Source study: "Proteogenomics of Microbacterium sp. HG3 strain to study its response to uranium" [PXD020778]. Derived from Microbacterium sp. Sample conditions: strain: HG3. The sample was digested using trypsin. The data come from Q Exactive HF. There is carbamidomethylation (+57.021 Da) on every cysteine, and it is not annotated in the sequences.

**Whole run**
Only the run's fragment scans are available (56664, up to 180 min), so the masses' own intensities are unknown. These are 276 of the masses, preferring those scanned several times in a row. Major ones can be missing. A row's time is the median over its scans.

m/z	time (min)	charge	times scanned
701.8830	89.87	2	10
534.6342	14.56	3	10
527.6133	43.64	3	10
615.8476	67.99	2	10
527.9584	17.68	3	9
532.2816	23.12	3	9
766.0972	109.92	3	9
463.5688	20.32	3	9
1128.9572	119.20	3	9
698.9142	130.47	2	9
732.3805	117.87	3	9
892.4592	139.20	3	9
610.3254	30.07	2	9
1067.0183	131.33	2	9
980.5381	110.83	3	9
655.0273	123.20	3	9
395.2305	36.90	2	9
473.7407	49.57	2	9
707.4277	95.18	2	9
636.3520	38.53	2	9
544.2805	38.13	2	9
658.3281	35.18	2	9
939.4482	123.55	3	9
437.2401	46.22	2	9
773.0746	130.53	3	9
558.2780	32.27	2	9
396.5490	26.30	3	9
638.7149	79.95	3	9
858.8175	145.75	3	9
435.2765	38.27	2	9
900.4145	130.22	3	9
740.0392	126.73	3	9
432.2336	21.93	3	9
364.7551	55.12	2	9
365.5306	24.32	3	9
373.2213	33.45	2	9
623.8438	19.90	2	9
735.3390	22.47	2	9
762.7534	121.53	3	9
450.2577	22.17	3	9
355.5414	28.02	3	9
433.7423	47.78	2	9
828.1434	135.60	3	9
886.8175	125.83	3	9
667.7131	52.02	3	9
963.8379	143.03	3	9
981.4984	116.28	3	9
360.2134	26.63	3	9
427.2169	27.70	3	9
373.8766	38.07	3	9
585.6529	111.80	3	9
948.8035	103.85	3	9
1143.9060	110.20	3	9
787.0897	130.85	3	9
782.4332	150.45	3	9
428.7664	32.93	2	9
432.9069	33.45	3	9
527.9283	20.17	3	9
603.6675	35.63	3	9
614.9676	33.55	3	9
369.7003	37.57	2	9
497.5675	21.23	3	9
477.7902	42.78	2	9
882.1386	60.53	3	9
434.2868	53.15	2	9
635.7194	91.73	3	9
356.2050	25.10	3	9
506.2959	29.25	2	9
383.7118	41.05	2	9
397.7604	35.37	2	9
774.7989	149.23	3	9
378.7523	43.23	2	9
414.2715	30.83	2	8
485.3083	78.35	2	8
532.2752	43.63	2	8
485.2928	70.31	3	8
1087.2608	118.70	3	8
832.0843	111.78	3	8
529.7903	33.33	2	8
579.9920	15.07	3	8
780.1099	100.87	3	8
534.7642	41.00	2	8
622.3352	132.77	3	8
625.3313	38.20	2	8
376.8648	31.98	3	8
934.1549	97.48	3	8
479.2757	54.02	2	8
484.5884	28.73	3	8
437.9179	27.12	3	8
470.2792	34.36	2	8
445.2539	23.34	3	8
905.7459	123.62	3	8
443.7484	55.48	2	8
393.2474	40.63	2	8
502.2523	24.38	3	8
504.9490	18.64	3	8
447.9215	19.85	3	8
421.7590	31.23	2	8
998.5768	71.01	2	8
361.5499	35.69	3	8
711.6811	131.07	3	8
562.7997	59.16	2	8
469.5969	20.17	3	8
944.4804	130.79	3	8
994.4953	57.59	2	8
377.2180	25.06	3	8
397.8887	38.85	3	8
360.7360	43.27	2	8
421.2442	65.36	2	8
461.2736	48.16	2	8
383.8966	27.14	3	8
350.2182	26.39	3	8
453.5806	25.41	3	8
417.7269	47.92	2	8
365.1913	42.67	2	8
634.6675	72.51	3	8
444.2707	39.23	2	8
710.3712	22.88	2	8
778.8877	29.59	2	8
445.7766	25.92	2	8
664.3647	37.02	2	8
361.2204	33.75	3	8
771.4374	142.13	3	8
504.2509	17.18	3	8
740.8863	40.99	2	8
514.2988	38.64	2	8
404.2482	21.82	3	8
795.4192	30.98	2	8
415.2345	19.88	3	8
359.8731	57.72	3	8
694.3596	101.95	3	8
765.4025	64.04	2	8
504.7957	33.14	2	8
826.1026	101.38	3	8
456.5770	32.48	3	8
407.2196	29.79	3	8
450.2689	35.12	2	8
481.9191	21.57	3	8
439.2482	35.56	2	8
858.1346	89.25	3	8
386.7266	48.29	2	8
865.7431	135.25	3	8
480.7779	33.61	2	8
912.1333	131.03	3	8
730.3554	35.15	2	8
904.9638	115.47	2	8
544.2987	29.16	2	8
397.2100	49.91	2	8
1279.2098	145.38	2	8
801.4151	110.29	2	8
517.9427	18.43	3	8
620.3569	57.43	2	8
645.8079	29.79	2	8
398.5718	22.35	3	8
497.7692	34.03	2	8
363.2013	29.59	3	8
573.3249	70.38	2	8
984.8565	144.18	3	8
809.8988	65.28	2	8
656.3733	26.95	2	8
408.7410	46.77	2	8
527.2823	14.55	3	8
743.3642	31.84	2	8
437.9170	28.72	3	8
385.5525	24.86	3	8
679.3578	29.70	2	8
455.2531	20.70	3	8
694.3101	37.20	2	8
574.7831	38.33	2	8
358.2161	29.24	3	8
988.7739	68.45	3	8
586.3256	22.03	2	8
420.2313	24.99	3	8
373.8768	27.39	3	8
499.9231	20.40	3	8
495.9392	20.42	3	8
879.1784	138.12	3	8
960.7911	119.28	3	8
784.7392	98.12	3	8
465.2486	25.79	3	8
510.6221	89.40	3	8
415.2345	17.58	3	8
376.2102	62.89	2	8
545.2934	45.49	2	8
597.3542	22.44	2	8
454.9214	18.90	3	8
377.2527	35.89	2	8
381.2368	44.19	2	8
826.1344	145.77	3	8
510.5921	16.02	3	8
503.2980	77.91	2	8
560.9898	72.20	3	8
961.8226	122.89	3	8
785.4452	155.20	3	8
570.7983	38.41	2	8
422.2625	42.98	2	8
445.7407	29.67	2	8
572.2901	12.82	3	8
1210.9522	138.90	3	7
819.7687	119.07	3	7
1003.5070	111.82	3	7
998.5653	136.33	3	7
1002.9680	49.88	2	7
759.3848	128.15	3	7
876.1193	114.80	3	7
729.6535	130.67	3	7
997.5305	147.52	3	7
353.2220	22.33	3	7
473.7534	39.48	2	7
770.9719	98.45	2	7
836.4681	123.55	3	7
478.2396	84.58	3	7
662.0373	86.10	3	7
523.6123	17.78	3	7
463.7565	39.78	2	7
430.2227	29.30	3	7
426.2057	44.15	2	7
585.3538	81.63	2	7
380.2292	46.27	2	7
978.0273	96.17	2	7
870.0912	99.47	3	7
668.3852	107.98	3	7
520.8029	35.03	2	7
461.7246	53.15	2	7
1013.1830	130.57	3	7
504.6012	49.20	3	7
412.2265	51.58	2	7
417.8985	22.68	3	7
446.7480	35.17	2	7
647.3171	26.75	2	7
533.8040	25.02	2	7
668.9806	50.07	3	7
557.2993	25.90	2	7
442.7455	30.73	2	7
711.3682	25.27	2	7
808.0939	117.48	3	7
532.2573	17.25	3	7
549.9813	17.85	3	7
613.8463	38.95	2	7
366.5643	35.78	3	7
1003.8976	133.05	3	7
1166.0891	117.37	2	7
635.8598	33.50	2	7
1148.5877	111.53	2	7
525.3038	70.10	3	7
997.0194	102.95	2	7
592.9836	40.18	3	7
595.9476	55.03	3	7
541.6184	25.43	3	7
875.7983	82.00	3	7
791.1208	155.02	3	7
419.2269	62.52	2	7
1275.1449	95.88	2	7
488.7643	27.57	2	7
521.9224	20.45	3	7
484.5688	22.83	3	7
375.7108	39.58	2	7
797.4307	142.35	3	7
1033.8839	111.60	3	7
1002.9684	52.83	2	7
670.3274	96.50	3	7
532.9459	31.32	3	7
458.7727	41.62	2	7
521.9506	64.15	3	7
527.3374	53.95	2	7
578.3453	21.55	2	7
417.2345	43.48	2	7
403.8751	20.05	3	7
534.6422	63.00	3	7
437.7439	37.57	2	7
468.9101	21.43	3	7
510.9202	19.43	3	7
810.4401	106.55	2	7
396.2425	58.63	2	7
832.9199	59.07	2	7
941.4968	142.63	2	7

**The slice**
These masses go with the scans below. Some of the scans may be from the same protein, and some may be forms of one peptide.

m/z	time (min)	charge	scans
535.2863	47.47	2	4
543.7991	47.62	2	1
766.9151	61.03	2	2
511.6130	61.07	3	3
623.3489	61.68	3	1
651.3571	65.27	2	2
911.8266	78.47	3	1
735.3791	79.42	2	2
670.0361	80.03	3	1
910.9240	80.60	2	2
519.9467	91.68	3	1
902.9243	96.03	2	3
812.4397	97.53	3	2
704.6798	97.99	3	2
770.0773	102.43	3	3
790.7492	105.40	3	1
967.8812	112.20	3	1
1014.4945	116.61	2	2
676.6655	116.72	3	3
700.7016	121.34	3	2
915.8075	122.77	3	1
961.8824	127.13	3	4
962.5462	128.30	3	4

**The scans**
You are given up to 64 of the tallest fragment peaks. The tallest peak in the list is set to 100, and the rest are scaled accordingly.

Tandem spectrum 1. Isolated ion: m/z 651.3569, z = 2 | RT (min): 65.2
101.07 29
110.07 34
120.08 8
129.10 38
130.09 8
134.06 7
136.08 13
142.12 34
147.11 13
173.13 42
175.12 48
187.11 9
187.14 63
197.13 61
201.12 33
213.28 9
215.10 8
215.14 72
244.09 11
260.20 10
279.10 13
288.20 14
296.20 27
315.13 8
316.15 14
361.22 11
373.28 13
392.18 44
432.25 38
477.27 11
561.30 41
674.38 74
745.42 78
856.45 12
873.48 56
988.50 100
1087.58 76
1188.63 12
Peak identities: 175.12 is y1+ +R, 361.22 is y3+ +SV, 432.25 is y4+ +A, 561.30 is y5+ +E, 674.38 is y6+ +L, 745.42 is y7+ +A, 873.48 is y8+ +Q, 988.50 is y9+ +D, 1087.58 is y10+ +V, 1188.63 is y11+ +T, 215.14 is b2+ +IT, 856.45 is y8-NH3+, 197.13 is b2-H2O+, 296.20 is b3-H2O+, 187.14 is a2+, 173.13 is internal TV-CO, 187.11 is internal SV, 201.12 is internal TV, 215.10 is internal VD, 244.09 is internal DQ, 315.13 is internal DQA, 316.15 is internal TVD, 101.07 is immonium Q
Top candidate: ITVDQALEASVR
Conf.: 99%
From: Amidohydrolase family protein (PWF71_08620, A0AAJ5VED0, Microbacterium maritypicum)

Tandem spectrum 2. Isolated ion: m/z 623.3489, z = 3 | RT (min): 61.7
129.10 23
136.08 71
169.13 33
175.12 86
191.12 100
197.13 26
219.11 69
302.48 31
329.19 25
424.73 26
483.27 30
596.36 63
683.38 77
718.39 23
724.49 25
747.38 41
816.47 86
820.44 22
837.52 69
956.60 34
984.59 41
Peak identities: 175.12 is y1+ +R, 329.19 is y3+ +PG, 747.38 is y7+, 837.52 is b8+, 984.59 is b9+ +F, 683.38 is y7-CH4SO+, 820.44 is y8-CH4SO+, 956.60 is a9+
Top candidate: RLLVGALNFHSLM[+15.9949]APGR
Conf.: 90%

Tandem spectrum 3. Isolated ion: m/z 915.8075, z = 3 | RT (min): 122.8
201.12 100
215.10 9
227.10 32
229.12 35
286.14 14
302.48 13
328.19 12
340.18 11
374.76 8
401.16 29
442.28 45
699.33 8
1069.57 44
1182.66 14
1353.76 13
Peak identities: 442.28 is y4+, 1069.57 is y11+, 1182.66 is y12+ +I, 229.12 is b2+ +DL, 286.14 is b3+ +G, 401.16 is b4+ +D, 201.12 is a2+, 227.10 is internal PE
Top candidate: DLGDFPELEYTLGLIGQDGAAKPIGR
Conf.: 60%

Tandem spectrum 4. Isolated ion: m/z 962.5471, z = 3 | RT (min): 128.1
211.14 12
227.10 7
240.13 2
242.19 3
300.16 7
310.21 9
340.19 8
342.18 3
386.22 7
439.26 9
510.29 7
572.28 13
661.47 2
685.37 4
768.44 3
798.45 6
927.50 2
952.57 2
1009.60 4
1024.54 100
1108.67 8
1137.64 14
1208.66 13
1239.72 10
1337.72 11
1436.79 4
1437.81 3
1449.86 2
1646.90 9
Peak identities: 386.22 is y4+, 572.28 is y6+ +GE, 685.37 is y7+ +L, 798.45 is y8+ +I, 927.50 is y9+ +E, 1024.54 is y10+ +P, 1137.64 is y11+ +L, 1208.66 is y12+ +A, 1337.72 is y13+ +E, 1436.79 is y14+ +V, 1646.90 is y16+ +PL, 952.57 is b10+, 1009.60 is b11+ +G, 1108.67 is b12+ +V, 1239.72 is b13+ +M, 1449.86 is b15+ +PL, 211.14 is b4-NH3++, 227.10 is internal PE, 240.13 is internal PAA, 242.19 is internal LK, 300.16 is internal VEA, 310.21 is internal PLV, 340.19 is internal LPE, 342.18 is internal MPL, 439.26 is internal PLVE, 510.29 is internal PLVEA
Top candidate: VLKPAASTLAGVMPLVEALPEILGEGGPR
Conf.: 99%

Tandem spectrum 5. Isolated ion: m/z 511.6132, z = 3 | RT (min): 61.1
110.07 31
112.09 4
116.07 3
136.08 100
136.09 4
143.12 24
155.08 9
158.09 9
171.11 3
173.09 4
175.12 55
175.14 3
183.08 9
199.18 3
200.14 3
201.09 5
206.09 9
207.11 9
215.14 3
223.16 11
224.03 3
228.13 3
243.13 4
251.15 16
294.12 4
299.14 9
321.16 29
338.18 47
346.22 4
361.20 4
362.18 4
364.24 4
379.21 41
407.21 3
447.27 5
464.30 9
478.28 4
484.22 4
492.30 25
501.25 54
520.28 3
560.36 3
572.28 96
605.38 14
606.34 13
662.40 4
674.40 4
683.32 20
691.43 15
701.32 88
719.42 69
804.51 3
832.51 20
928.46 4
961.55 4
Peak identities: 175.12 is y1+ +R, 338.18 is y2+ +Y, 501.25 is y3+ +Y, 572.28 is y4+ +A, 701.32 is y5+ +E, 928.46 is y8+ +GGI, 379.21 is b3+ +LQH, 492.30 is b4+ +L, 605.38 is b5+ +L, 662.40 is b6+ +G, 719.42 is b7+ +G, 832.51 is b8+ +I, 961.55 is b9+ +E, 158.09 is y1-NH3+, 321.16 is y2-NH3+, 484.22 is y3-NH3+, 683.32 is y5-H2O+, 361.20 is b3-H2O+, 362.18 is b3-NH3+, 464.30 is a4+, 691.43 is a7+, 804.51 is a8+, 143.12 is internal LG-CO, 171.11 is internal LG, 173.09 is internal EA-CO, 183.08 is internal EA-H2O, 201.09 is internal EA, 215.14 is internal IE-CO, 223.16 is internal HL-CO, 228.13 is internal LGG, 243.13 is internal IE, 251.15 is internal HL, 364.24 is internal HLL, 110.07 is immonium H, 112.09 is immonium R-NH3, 136.08 is immonium Y
Top candidate: LQHLLGGIEAYYR
Conf.: 99%

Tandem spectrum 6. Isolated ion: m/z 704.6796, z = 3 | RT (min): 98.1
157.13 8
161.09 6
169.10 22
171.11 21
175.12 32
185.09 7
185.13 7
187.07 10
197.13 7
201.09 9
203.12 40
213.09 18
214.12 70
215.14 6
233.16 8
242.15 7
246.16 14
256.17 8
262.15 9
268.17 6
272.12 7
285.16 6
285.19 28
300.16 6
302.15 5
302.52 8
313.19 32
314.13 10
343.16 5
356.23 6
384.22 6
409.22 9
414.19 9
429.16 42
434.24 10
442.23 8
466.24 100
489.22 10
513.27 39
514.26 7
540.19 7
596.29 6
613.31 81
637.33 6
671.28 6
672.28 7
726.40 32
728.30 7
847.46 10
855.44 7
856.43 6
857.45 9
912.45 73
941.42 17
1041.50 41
Peak identities: -
Top candidate: no peptide assigned

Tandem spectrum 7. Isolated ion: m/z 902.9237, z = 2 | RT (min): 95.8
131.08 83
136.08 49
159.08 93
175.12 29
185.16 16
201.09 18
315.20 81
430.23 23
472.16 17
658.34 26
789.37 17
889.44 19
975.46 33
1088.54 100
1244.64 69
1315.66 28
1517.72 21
Peak identities: 315.20 is y3+ +PAK, 430.23 is y4+ +D, 658.34 is y6+ +LD, 789.37 is y7+ +M, 975.46 is y8+ +W, 1088.54 is y9+ +L, 1244.64 is y11+ +GV, 1315.66 is y12+ +A, 1517.72 is y14+ +SD, 159.08 is b2+ +SA, 472.16 is b5-H2O+, 131.08 is a2+, 201.09 is internal AE
Top candidate: SAESDAGVLWMLDDPAK
Conf.: 99%
From: Tryptophan--tRNA ligase (trpS, A0AAJ5VDB3, Microbacterium maritypicum)

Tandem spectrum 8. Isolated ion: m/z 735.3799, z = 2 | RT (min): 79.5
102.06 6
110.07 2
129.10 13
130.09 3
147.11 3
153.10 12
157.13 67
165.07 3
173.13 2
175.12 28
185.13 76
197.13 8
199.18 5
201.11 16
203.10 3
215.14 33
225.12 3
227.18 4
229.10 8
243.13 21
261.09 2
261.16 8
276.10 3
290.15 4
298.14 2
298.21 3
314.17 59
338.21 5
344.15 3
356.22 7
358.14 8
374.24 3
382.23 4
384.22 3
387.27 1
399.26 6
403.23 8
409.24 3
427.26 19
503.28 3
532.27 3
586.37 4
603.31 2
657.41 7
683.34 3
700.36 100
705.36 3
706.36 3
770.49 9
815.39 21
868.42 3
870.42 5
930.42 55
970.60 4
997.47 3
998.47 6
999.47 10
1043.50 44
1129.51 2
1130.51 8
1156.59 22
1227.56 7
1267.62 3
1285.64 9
Peak identities: 175.12 is y1+ +R, 290.15 is y2+ +D, 403.23 is y3+ +L, 532.27 is y4+ +E, 603.31 is y5+ +A, 700.36 is y6+ +P, 815.39 is y7+ +D, 930.42 is y8+ +D, 1043.50 is y9+ +L, 1156.59 is y10+ +L, 1285.64 is y11+ +E, 185.13 is b2+ +AL, 314.17 is b3+ +E, 427.26 is b4+ +L, 683.34 is y6-NH3+, 1267.62 is y11-H2O+, 409.24 is b4-H2O+, 157.13 is a2+, 399.26 is a4+, 199.18 is internal LL-CO, 227.18 is internal LL, 298.14 is internal PAE, 338.21 is internal LEL-H2O, 344.15 is internal LDD, 356.22 is internal LEL, 102.06 is immonium E
Top candidate: ALELLDDPAELDR
Conf.: 99%
From: Tryptophan--tRNA ligase (trpS, A0AAJ5VDB3, Microbacterium maritypicum)
Probably co-isolated: ELPMEYAMELNK (2+, m/z 734.35): 147.11 is y1+, 243.13 is b2+, 261.16 is y2+, 374.24 is y3+, 503.28 is y4+, 705.36 is y6+, 868.42 is y7+, 997.47 is y8+

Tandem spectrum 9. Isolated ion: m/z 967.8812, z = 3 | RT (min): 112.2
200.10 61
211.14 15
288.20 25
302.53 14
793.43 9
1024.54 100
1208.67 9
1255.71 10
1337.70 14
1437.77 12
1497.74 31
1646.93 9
Relative to scan 4, this peptide measures about 16.00 Da heavier. The peaks in common include scan 4's y10+, y12+ and y13+. Moved by the same mass: that scan's b13+ to 1255.71.
Peak identities: 1024.54 is y10+, 1208.67 is y12+ +AL, 1337.70 is y13+ +E, 1255.71 is b13+, 211.14 is b4-NH3++
Top candidate: VLKPAASTLAGVM[+15.9949]PLVEALPEILGEGGPR
Conf.: 60%

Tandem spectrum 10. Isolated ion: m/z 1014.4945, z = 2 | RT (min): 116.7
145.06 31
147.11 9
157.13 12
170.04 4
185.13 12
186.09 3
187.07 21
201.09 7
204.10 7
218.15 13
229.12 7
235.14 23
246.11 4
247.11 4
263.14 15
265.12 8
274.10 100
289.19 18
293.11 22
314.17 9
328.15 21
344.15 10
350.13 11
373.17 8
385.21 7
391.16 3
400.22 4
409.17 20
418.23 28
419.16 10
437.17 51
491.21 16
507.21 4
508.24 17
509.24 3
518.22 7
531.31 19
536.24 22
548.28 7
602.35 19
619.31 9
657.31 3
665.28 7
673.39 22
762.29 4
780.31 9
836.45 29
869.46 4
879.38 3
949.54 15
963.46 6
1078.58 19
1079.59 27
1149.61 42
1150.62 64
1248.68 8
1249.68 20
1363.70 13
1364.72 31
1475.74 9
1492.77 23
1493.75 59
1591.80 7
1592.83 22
Peak identities: 147.11 is y1+ +K, 218.15 is y2+ +A, 289.19 is y3+ +A, 418.23 is y4+ +E, 531.31 is y5+ +I, 602.35 is y6+ +A, 673.39 is y7+ +A, 836.45 is y8+ +Y, 949.54 is y9+ +L, 1078.58 is y10+ +E, 1149.61 is y11+ +A, 1248.68 is y12+ +V, 1363.70 is y13+ +D, 1492.77 is y14+ +E, 1591.80 is y15+ +V, 145.06 is b2+ +SG, 274.10 is b3+ +E, 437.17 is b4+ +Y, 536.24 is b5+ +V, 665.28 is b6+ +E, 780.31 is b7+ +D, 879.38 is b8+ +V, 400.22 is y4-H2O+, 1475.74 is y14-NH3+, 419.16 is b4-H2O+, 518.22 is b5-H2O+, 762.29 is b7-H2O+, 246.11 is a3+, 409.17 is a4+, 508.24 is a5+, 157.13 is internal AI-CO, 185.13 is internal AI, 187.07 is internal GE, 201.09 is internal AE, 229.12 is internal VE, 235.14 is internal YV-CO, 263.14 is internal YV, 265.12 is internal EY-CO, 293.11 is internal EY, 314.17 is internal AEL, 344.15 is internal VED, 350.13 is internal GEY, 385.21 is internal AAIE, 507.21 is internal YVED
Top candidate: SGEYVEDVAELYAAIEAAK
Conf.: 99%

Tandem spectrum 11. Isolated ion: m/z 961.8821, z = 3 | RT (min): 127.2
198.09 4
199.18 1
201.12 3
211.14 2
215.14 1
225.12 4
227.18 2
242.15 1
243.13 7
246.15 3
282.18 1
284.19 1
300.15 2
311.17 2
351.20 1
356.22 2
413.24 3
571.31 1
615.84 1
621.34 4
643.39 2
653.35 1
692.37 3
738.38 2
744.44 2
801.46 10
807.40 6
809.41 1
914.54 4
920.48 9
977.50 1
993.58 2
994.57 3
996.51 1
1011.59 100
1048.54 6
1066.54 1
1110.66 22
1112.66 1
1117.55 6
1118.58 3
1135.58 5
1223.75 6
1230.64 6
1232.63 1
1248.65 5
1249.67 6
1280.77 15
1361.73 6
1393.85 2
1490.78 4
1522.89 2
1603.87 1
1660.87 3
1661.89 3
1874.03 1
Peak identities: 246.15 is y2+ +AR, 643.39 is y6+, 744.44 is y7+ +T, 801.46 is y8+ +G, 914.54 is y9+ +L, 1011.59 is y10+ +P, 1110.66 is y11+ +V, 1223.75 is y12+ +I, 1280.77 is y13+ +G, 1393.85 is y14+ +L, 1522.89 is y15+ +E, 242.15 is b3+ +AVA, 621.34 is b6+ +EHL, 311.17 is b6++, 692.37 is b7+ +A, 807.40 is b8+ +D, 920.48 is b9+ +I, 1048.54 is b10+ +Q, 1135.58 is b11+ +S, 1248.65 is b12+ +L, 1361.73 is b13+ +I, 1490.78 is b14+ +E, 1603.87 is b15+ +L, 993.58 is y10-H2O+, 994.57 is y10-NH3+, 1117.55 is b11-H2O+, 1230.64 is b12-H2O+, 199.18 is internal LI-CO, 201.12 is internal SL, 211.14 is internal PL, 215.14 is internal IE-CO, 225.12 is internal IE-H2O, 227.18 is internal LI, 243.13 is internal IE, 284.19 is internal LGI, 300.15 is internal VAE, 356.22 is internal LIE, 413.24 is internal LADI
Top candidate: AVAEHLADIQSLIELGIVPLGTGNLLAR
Conf.: 99%

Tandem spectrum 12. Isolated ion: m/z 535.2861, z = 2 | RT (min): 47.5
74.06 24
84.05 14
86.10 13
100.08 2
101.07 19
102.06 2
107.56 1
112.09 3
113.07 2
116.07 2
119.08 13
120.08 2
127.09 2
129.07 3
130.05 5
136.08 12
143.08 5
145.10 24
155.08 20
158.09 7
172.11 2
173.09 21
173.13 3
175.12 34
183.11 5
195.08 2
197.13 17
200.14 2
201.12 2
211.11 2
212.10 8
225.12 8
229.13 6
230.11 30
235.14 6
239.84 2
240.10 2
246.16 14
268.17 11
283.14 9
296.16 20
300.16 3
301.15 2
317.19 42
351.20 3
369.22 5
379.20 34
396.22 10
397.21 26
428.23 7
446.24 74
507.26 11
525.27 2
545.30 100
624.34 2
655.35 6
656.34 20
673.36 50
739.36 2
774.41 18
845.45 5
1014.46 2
Peak identities: 175.12 is y1+ +R, 246.16 is y2+ +A, 317.19 is y3+ +A, 446.24 is y4+ +E, 545.30 is y5+ +V, 673.36 is y6+ +Q, 774.41 is y7+ +T, 845.45 is y8+ +A, 225.12 is b2+ +[-17.0265]-QL, 296.16 is b3+ +A, 397.21 is b4+ +T, 525.27 is b5+ +Q, 624.34 is b6+ +V, 158.09 is y1-NH3+, 229.13 is y2-NH3+, 428.23 is y4-H2O+, 655.35 is y6-H2O+, 656.34 is y6-NH3+, 379.20 is b4-H2O+, 507.26 is b5-H2O+, 84.05 is a1+, 197.13 is a2+, 268.17 is a3+, 369.22 is a4+, 143.08 is internal AA, 145.10 is internal AT-CO, 155.08 is internal AT-H2O, 173.09 is internal AT, 212.10 is internal TQ-H2O, 230.11 is internal TQ, 283.14 is internal ATQ-H2O, 301.15 is internal ATQ, 74.06 is immonium T, 86.10 is immonium L/I, 101.07 is immonium Q, 102.06 is immonium E, 112.09 is immonium R-NH3
Top candidate: [-17.0265]-QLATQVEAAR
Conf.: 99%

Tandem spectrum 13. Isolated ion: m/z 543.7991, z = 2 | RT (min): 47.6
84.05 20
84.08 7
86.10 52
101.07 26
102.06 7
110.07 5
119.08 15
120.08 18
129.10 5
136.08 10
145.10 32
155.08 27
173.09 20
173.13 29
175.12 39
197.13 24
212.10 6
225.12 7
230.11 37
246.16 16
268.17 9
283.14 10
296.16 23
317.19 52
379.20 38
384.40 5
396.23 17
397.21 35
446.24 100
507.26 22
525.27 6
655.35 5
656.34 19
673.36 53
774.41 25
Against scan 12, this peptide measures about 17.03 Da heavier. Recurring here: that scan's y1+, y2+, y3+, y4+, y6+ and y7+.
Peak identities: 175.12 is y1+ +R, 246.16 is y2+ +A, 317.19 is y3+ +A, 446.24 is y4+ +E, 673.36 is y6+ +QV, 774.41 is y7+ +T, 656.34 is y6-NH3+, 379.20 is y7-NH3++, 225.12 is b2-NH3+, 296.16 is b3-NH3+, 396.23 is b4-H2O+, 397.21 is b4-NH3+, 525.27 is b5-NH3+, 101.07 is a1+, 145.10 is internal AT-CO, 155.08 is internal AT-H2O, 173.09 is internal AT, 212.10 is internal TQ-H2O, 230.11 is internal TQ, 84.05 is immonium E-H2O, 86.10 is immonium L/I, 102.06 is immonium E
Top candidate: QLATQVEAAR
Conf.: 99%

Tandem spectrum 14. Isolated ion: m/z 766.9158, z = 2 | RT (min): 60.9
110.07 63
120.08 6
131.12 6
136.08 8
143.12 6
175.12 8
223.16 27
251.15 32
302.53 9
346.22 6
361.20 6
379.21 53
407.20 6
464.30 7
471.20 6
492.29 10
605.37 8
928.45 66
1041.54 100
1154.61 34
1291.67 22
Same neutral mass as scan 5, at another charge and at about the same time. Shared peaks include scan 5's b3+, b4+, b5+, y1+ and y8+.
Peak identities: 175.12 is y1+ +R, 928.45 is y8+, 1041.54 is y9+ +L, 1154.61 is y10+ +L, 1291.67 is y11+ +H, 379.21 is b3+ +LQH, 492.29 is b4+ +L, 605.37 is b5+ +L, 361.20 is b3-H2O+, 464.30 is a4+, 223.16 is internal HL-CO, 251.15 is internal HL, 110.07 is immonium H, 136.08 is immonium Y
Top candidate: LQHLLGGIEAYYR
Conf.: 90%

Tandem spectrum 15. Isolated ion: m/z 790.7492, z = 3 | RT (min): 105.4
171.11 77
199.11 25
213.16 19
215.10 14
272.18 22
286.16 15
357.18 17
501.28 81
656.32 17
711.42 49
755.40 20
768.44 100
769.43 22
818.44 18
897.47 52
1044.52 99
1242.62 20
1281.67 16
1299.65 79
Peak identities: 501.28 is y4+, 711.42 is y6+ +PL, 768.44 is y7+ +G, 897.47 is y8+ +E, 171.11 is b2+ +GL, 213.16 is internal VL, 215.10 is internal VD
Top candidate: GLSM[+15.9949]VDGVVLLVDASEGPLPQTR at M+1
Conf.: 30%
Other contenders: LGAQVIWVM[+15.9949]GNHDERVAFRR 10%
The evidence is split between these peptides.
From: Translational GTPase TypA (typA, A0ACD4B2Q7, Microbacterium maritypicum), if the peptide is right

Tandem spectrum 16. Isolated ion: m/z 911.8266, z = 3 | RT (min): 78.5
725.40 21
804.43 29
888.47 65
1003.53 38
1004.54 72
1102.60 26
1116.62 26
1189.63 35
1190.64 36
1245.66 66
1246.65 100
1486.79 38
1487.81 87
Peak identities: 725.40 is y6+, 888.47 is y7+ +Y, 1102.60 is y9+ +TL, 1189.63 is y10+ +S, 1486.79 is y13+ +PSL, 804.43 is b7+, 1003.53 is b10+ +AAG, 1116.62 is b11+ +I, 1245.66 is b12+ +E, 1004.54 is b10+ iso1, 1190.64 is y10+ iso1, 1246.65 is b12+ iso1
Top candidate: RTAAQYIAAGIEPSLSTLYVQSHVR at M+2
Conf.: 90%
From: Tryptophan--tRNA ligase (trpS, A0AAJ5VDB3, Microbacterium maritypicum)

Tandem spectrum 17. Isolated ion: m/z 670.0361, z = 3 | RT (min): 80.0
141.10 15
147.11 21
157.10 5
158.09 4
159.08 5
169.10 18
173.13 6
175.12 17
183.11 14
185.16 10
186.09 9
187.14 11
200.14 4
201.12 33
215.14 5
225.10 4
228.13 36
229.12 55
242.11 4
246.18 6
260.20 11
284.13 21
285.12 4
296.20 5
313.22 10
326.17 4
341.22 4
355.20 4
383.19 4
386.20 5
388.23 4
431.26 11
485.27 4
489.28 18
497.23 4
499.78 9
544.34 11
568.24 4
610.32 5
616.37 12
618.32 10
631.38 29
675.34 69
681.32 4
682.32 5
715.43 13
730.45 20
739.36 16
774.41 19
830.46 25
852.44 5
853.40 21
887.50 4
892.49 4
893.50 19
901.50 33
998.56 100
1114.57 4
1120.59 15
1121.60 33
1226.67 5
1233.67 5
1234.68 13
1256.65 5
Peak identities: 175.12 is y1+ +R, 388.23 is y3+ +VN, 489.28 is y4+ +T, 618.32 is y5+ +E, 675.34 is y6+ +G, 774.41 is y7+ +V, 887.50 is y8+ +L, 228.13 is b3+ +GGL, 341.22 is b4+ +I, 892.49 is b9+, 1120.59 is b11+ +VE, 1233.67 is b12+ +L, 158.09 is y1-NH3+, 499.78 is y9-H2O++, 200.14 is a3+, 313.22 is a4+, 893.50 is b9+ iso1, 1121.60 is b11+ iso1, 1234.68 is b12+ iso1
Top candidate: GGLIVISHDVELVGETVNR at M+1
Conf.: 90%
From: ABC-F family ATP-binding cassette domain-containing protein (PWF71_07410, A0AAJ6AQM1, Microbacterium maritypicum)

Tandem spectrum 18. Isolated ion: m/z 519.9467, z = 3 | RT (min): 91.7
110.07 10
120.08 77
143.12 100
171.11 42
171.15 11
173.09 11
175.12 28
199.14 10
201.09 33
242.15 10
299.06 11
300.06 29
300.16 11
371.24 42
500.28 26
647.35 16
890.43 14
Peak identities: 175.12 is y1+ +R, 371.24 is y3+ +PV, 500.28 is y4+ +E, 647.35 is y5+ +F, 890.43 is y7+ +NE, 171.11 is b2+ +GL, 242.15 is b3+ +A, 143.12 is a2+, 171.15 is internal VV-CO, 173.09 is internal AE-CO, 199.14 is internal VV, 201.09 is internal AE, 120.08 is immonium F
Top candidate: GLAEVVVNEFEPVR
Conf.: 99%
From: Tryptophan--tRNA ligase (trpS, A0AAJ5VDB3, Microbacterium maritypicum)

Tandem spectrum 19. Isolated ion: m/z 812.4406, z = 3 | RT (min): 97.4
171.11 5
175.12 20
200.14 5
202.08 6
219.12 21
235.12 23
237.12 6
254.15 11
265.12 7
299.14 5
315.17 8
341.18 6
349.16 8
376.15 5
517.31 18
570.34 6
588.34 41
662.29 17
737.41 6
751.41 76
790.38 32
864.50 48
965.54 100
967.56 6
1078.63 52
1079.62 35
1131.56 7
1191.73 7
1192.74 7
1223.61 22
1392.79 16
Peak identities: 175.12 is y1+ +R, 517.31 is y5+, 588.34 is y6+ +A, 751.41 is y7+ +Y, 864.50 is y8+ +I, 965.54 is y9+ +T, 1078.63 is y10+ +L, 1392.79 is y13+ +SNL, 662.29 is b5+, 790.38 is b6+ +K, 570.34 is y6-H2O+, 737.41 is y14-H2O++, 202.08 is internal SN, 254.15 is internal PGV, 315.17 is internal SNL, 341.18 is internal PGVS
Top candidate: FDRENKPGVSNLLTIYAALTGR
Conf.: 99%
From: Tryptophan--tRNA ligase (trpS, A0AAJ5VDB3, Microbacterium maritypicum)

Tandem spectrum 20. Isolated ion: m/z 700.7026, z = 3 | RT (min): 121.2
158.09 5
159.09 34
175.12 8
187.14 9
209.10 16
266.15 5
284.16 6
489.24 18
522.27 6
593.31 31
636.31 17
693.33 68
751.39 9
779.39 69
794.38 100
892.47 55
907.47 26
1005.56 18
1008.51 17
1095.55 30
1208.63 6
Peak identities: 175.12 is y1+ +R, 489.24 is y5+, 636.31 is y6+ +F, 693.33 is y7+ +G, 794.38 is y8+ +T, 907.47 is y9+ +I, 1008.51 is y10+ +T, 1095.55 is y11+ +S, 1208.63 is y12+ +L, 209.10 is b2+ +AH, 522.27 is b5+ +AEL, 779.39 is b7+ +AW, 892.47 is b8+ +I, 1005.56 is b9+ +L, 158.09 is y1-NH3+, 751.39 is a7+, 159.09 is immonium W
Top candidate: AHAELAWILSTITGFGEAGR
Conf.: 99%
From: Tryptophan--tRNA ligase (trpS, A0AAJ5VDB3, Microbacterium maritypicum)

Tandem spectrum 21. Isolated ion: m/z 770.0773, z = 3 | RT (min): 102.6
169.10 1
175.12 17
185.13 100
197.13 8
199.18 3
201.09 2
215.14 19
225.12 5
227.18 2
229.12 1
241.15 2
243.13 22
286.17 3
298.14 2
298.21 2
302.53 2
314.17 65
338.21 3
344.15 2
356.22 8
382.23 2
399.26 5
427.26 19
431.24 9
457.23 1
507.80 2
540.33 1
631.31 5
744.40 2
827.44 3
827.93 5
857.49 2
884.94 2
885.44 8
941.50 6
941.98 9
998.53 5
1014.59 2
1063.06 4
Relative to scan 8, the neutral mass is about 838.46 Da heavier. Recurring here: that scan's b2+, b3+, b4+ and y1+.
Peak identities: 175.12 is y1+ +R, 431.24 is y4+ +NAA, 631.31 is y6+ +AE, 744.40 is y7+ +L, 857.49 is y8+ +I, 827.44 is y15++, 884.94 is y16++ +D, 941.50 is y17++ +L, 185.13 is b2+ +AL, 314.17 is b3+ +E, 427.26 is b4+ +L, 540.33 is b5+ +L, 286.17 is a3+, 399.26 is a4+, 169.10 is internal PA, 199.18 is internal LL-CO, 201.09 is internal AE, 215.14 is internal LE-CO, 225.12 is internal LE-H2O, 227.18 is internal LL, 229.12 is internal LD, 243.13 is internal LE, 298.14 is internal PAE, 298.21 is internal ILA, 338.21 is internal LEL-H2O, 344.15 is internal LDD, 356.22 is internal LEL, 457.23 is internal LLDD, 827.93 is y15++ iso1
Top candidate: ALELLDDPAELDRILAENAAR
Conf.: 99%
From: Tryptophan--tRNA ligase (trpS, A0AAJ5VDB3, Microbacterium maritypicum)

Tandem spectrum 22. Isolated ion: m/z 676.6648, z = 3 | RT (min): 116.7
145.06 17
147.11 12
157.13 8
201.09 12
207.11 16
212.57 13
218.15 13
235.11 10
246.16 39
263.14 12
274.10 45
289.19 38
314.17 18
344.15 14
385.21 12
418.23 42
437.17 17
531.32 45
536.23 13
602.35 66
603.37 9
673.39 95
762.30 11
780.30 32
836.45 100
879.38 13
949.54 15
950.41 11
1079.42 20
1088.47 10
The same neutral mass as scan 10, at another charge and at about the same time. The peaks in common include scan 10's y2+, y3+, y4+, y5+, y6+, y7+, y8+ and y9+.
Peak identities: 147.11 is y1+ +K, 218.15 is y2+ +A, 289.19 is y3+ +A, 418.23 is y4+ +E, 531.32 is y5+ +I, 602.35 is y6+ +A, 673.39 is y7+ +A, 836.45 is y8+ +Y, 949.54 is y9+ +L, 145.06 is b2+ +SG, 274.10 is b3+ +E, 437.17 is b4+ +Y, 536.23 is b5+ +V, 780.30 is b7+ +ED, 879.38 is b8+ +V, 950.41 is b9+ +A, 762.30 is b7-H2O+, 201.09 is internal AE, 207.11 is internal YA-CO, 235.11 is internal YA, 263.14 is internal YV, 314.17 is internal AEL, 344.15 is internal VED, 385.21 is internal AAIE
Top candidate: SGEYVEDVAELYAAIEAAK
Conf.: 99%

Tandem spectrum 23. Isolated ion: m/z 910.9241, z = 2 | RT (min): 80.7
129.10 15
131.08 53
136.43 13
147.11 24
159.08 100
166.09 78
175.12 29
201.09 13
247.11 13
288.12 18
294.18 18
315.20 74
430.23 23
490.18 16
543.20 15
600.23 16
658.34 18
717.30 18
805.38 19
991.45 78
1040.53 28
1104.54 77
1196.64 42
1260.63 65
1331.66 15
Compared with scan 7, the neutral mass is about 16.00 Da heavier. The peaks in common include scan 7's b2+, y3+, y4+ and y6+. Shifted by that mass: scan 7's y7+ to 805.38, y8+ to 991.45, y9+ to 1104.54, y11+ to 1260.63, y12+ to 1331.66.
Peak identities: 147.11 is y1+ +K, 315.20 is y3+ +PA, 430.23 is y4+ +D, 658.34 is y6+ +LD, 805.38 is y7+ +M[+15.9949], 991.45 is y8+ +W, 1104.54 is y9+ +L, 1260.63 is y11+ +GV, 1331.66 is y12+ +A, 159.08 is b2+ +SA, 288.12 is b3+ +E, 490.18 is b5+ +SD, 717.30 is b8+ +AGV, 129.10 is y1-H2O+, 1196.64 is y11-CH4SO+, 543.20 is b6-H2O+, 600.23 is b7-H2O+, 131.08 is a2+, 201.09 is internal AE
Top candidate: SAESDAGVLWM[+15.9949]LDDPAK
Conf.: 99%
From: Tryptophan--tRNA ligase (trpS, A0AAJ5VDB3, Microbacterium maritypicum)

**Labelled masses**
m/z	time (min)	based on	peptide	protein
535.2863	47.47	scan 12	[-17.0265]-QLATQVEAAR	-
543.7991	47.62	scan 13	QLATQVEAAR	-
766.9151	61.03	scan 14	LQHLLGGIEAYYR	-
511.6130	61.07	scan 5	LQHLLGGIEAYYR	-
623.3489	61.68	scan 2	RLLVGALNFHSLM[+15.9949]APGR	-
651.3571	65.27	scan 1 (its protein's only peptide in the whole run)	ITVDQALEASVR	Amidohydrolase family protein (A0AAJ5VED0) (rests on one peptide)
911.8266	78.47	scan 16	RTAAQYIAAGIEPSLSTLYVQSHVR at M+2	trpS
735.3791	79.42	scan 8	ALELLDDPAELDR	trpS
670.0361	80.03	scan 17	GGLIVISHDVELVGETVNR at M+1	ABC-F family ATP-binding cassette domain-containing protein (A0AAJ6AQM1)
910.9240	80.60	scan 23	SAESDAGVLWM[+15.9949]LDDPAK	trpS
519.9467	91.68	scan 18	GLAEVVVNEFEPVR	trpS
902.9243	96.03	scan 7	SAESDAGVLWMLDDPAK	trpS
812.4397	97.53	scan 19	FDRENKPGVSNLLTIYAALTGR	trpS
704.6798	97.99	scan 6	unknown	-
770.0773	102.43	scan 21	ALELLDDPAELDRILAENAAR	trpS
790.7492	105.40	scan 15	GLSM[+15.9949]VDGVVLLVDASEGPLPQTR at M+1 (only a guess)	typA, if the peptide is right
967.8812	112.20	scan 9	VLKPAASTLAGVM[+15.9949]PLVEALPEILGEGGPR (uncertain)	-
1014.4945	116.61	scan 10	SGEYVEDVAELYAAIEAAK	-
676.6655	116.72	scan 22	SGEYVEDVAELYAAIEAAK	-
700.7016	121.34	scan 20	AHAELAWILSTITGFGEAGR	trpS
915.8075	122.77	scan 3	DLGDFPELEYTLGLIGQDGAAKPIGR (uncertain)	-
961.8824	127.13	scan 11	AVAEHLADIQSLIELGIVPLGTGNLLAR	-
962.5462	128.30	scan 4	VLKPAASTLAGVMPLVEALPEILGEGGPR	-

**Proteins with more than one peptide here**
- Scans 7, 8, 16, 18, 19, 20, 21 and 23: 7 peptides of Tryptophan--tRNA ligase (trpS, A0AAJ5VDB3, Microbacterium maritypicum). These scans cover residues 63-107, 201-217, 235-256, 276-289 and 292-312 of its 334 residues.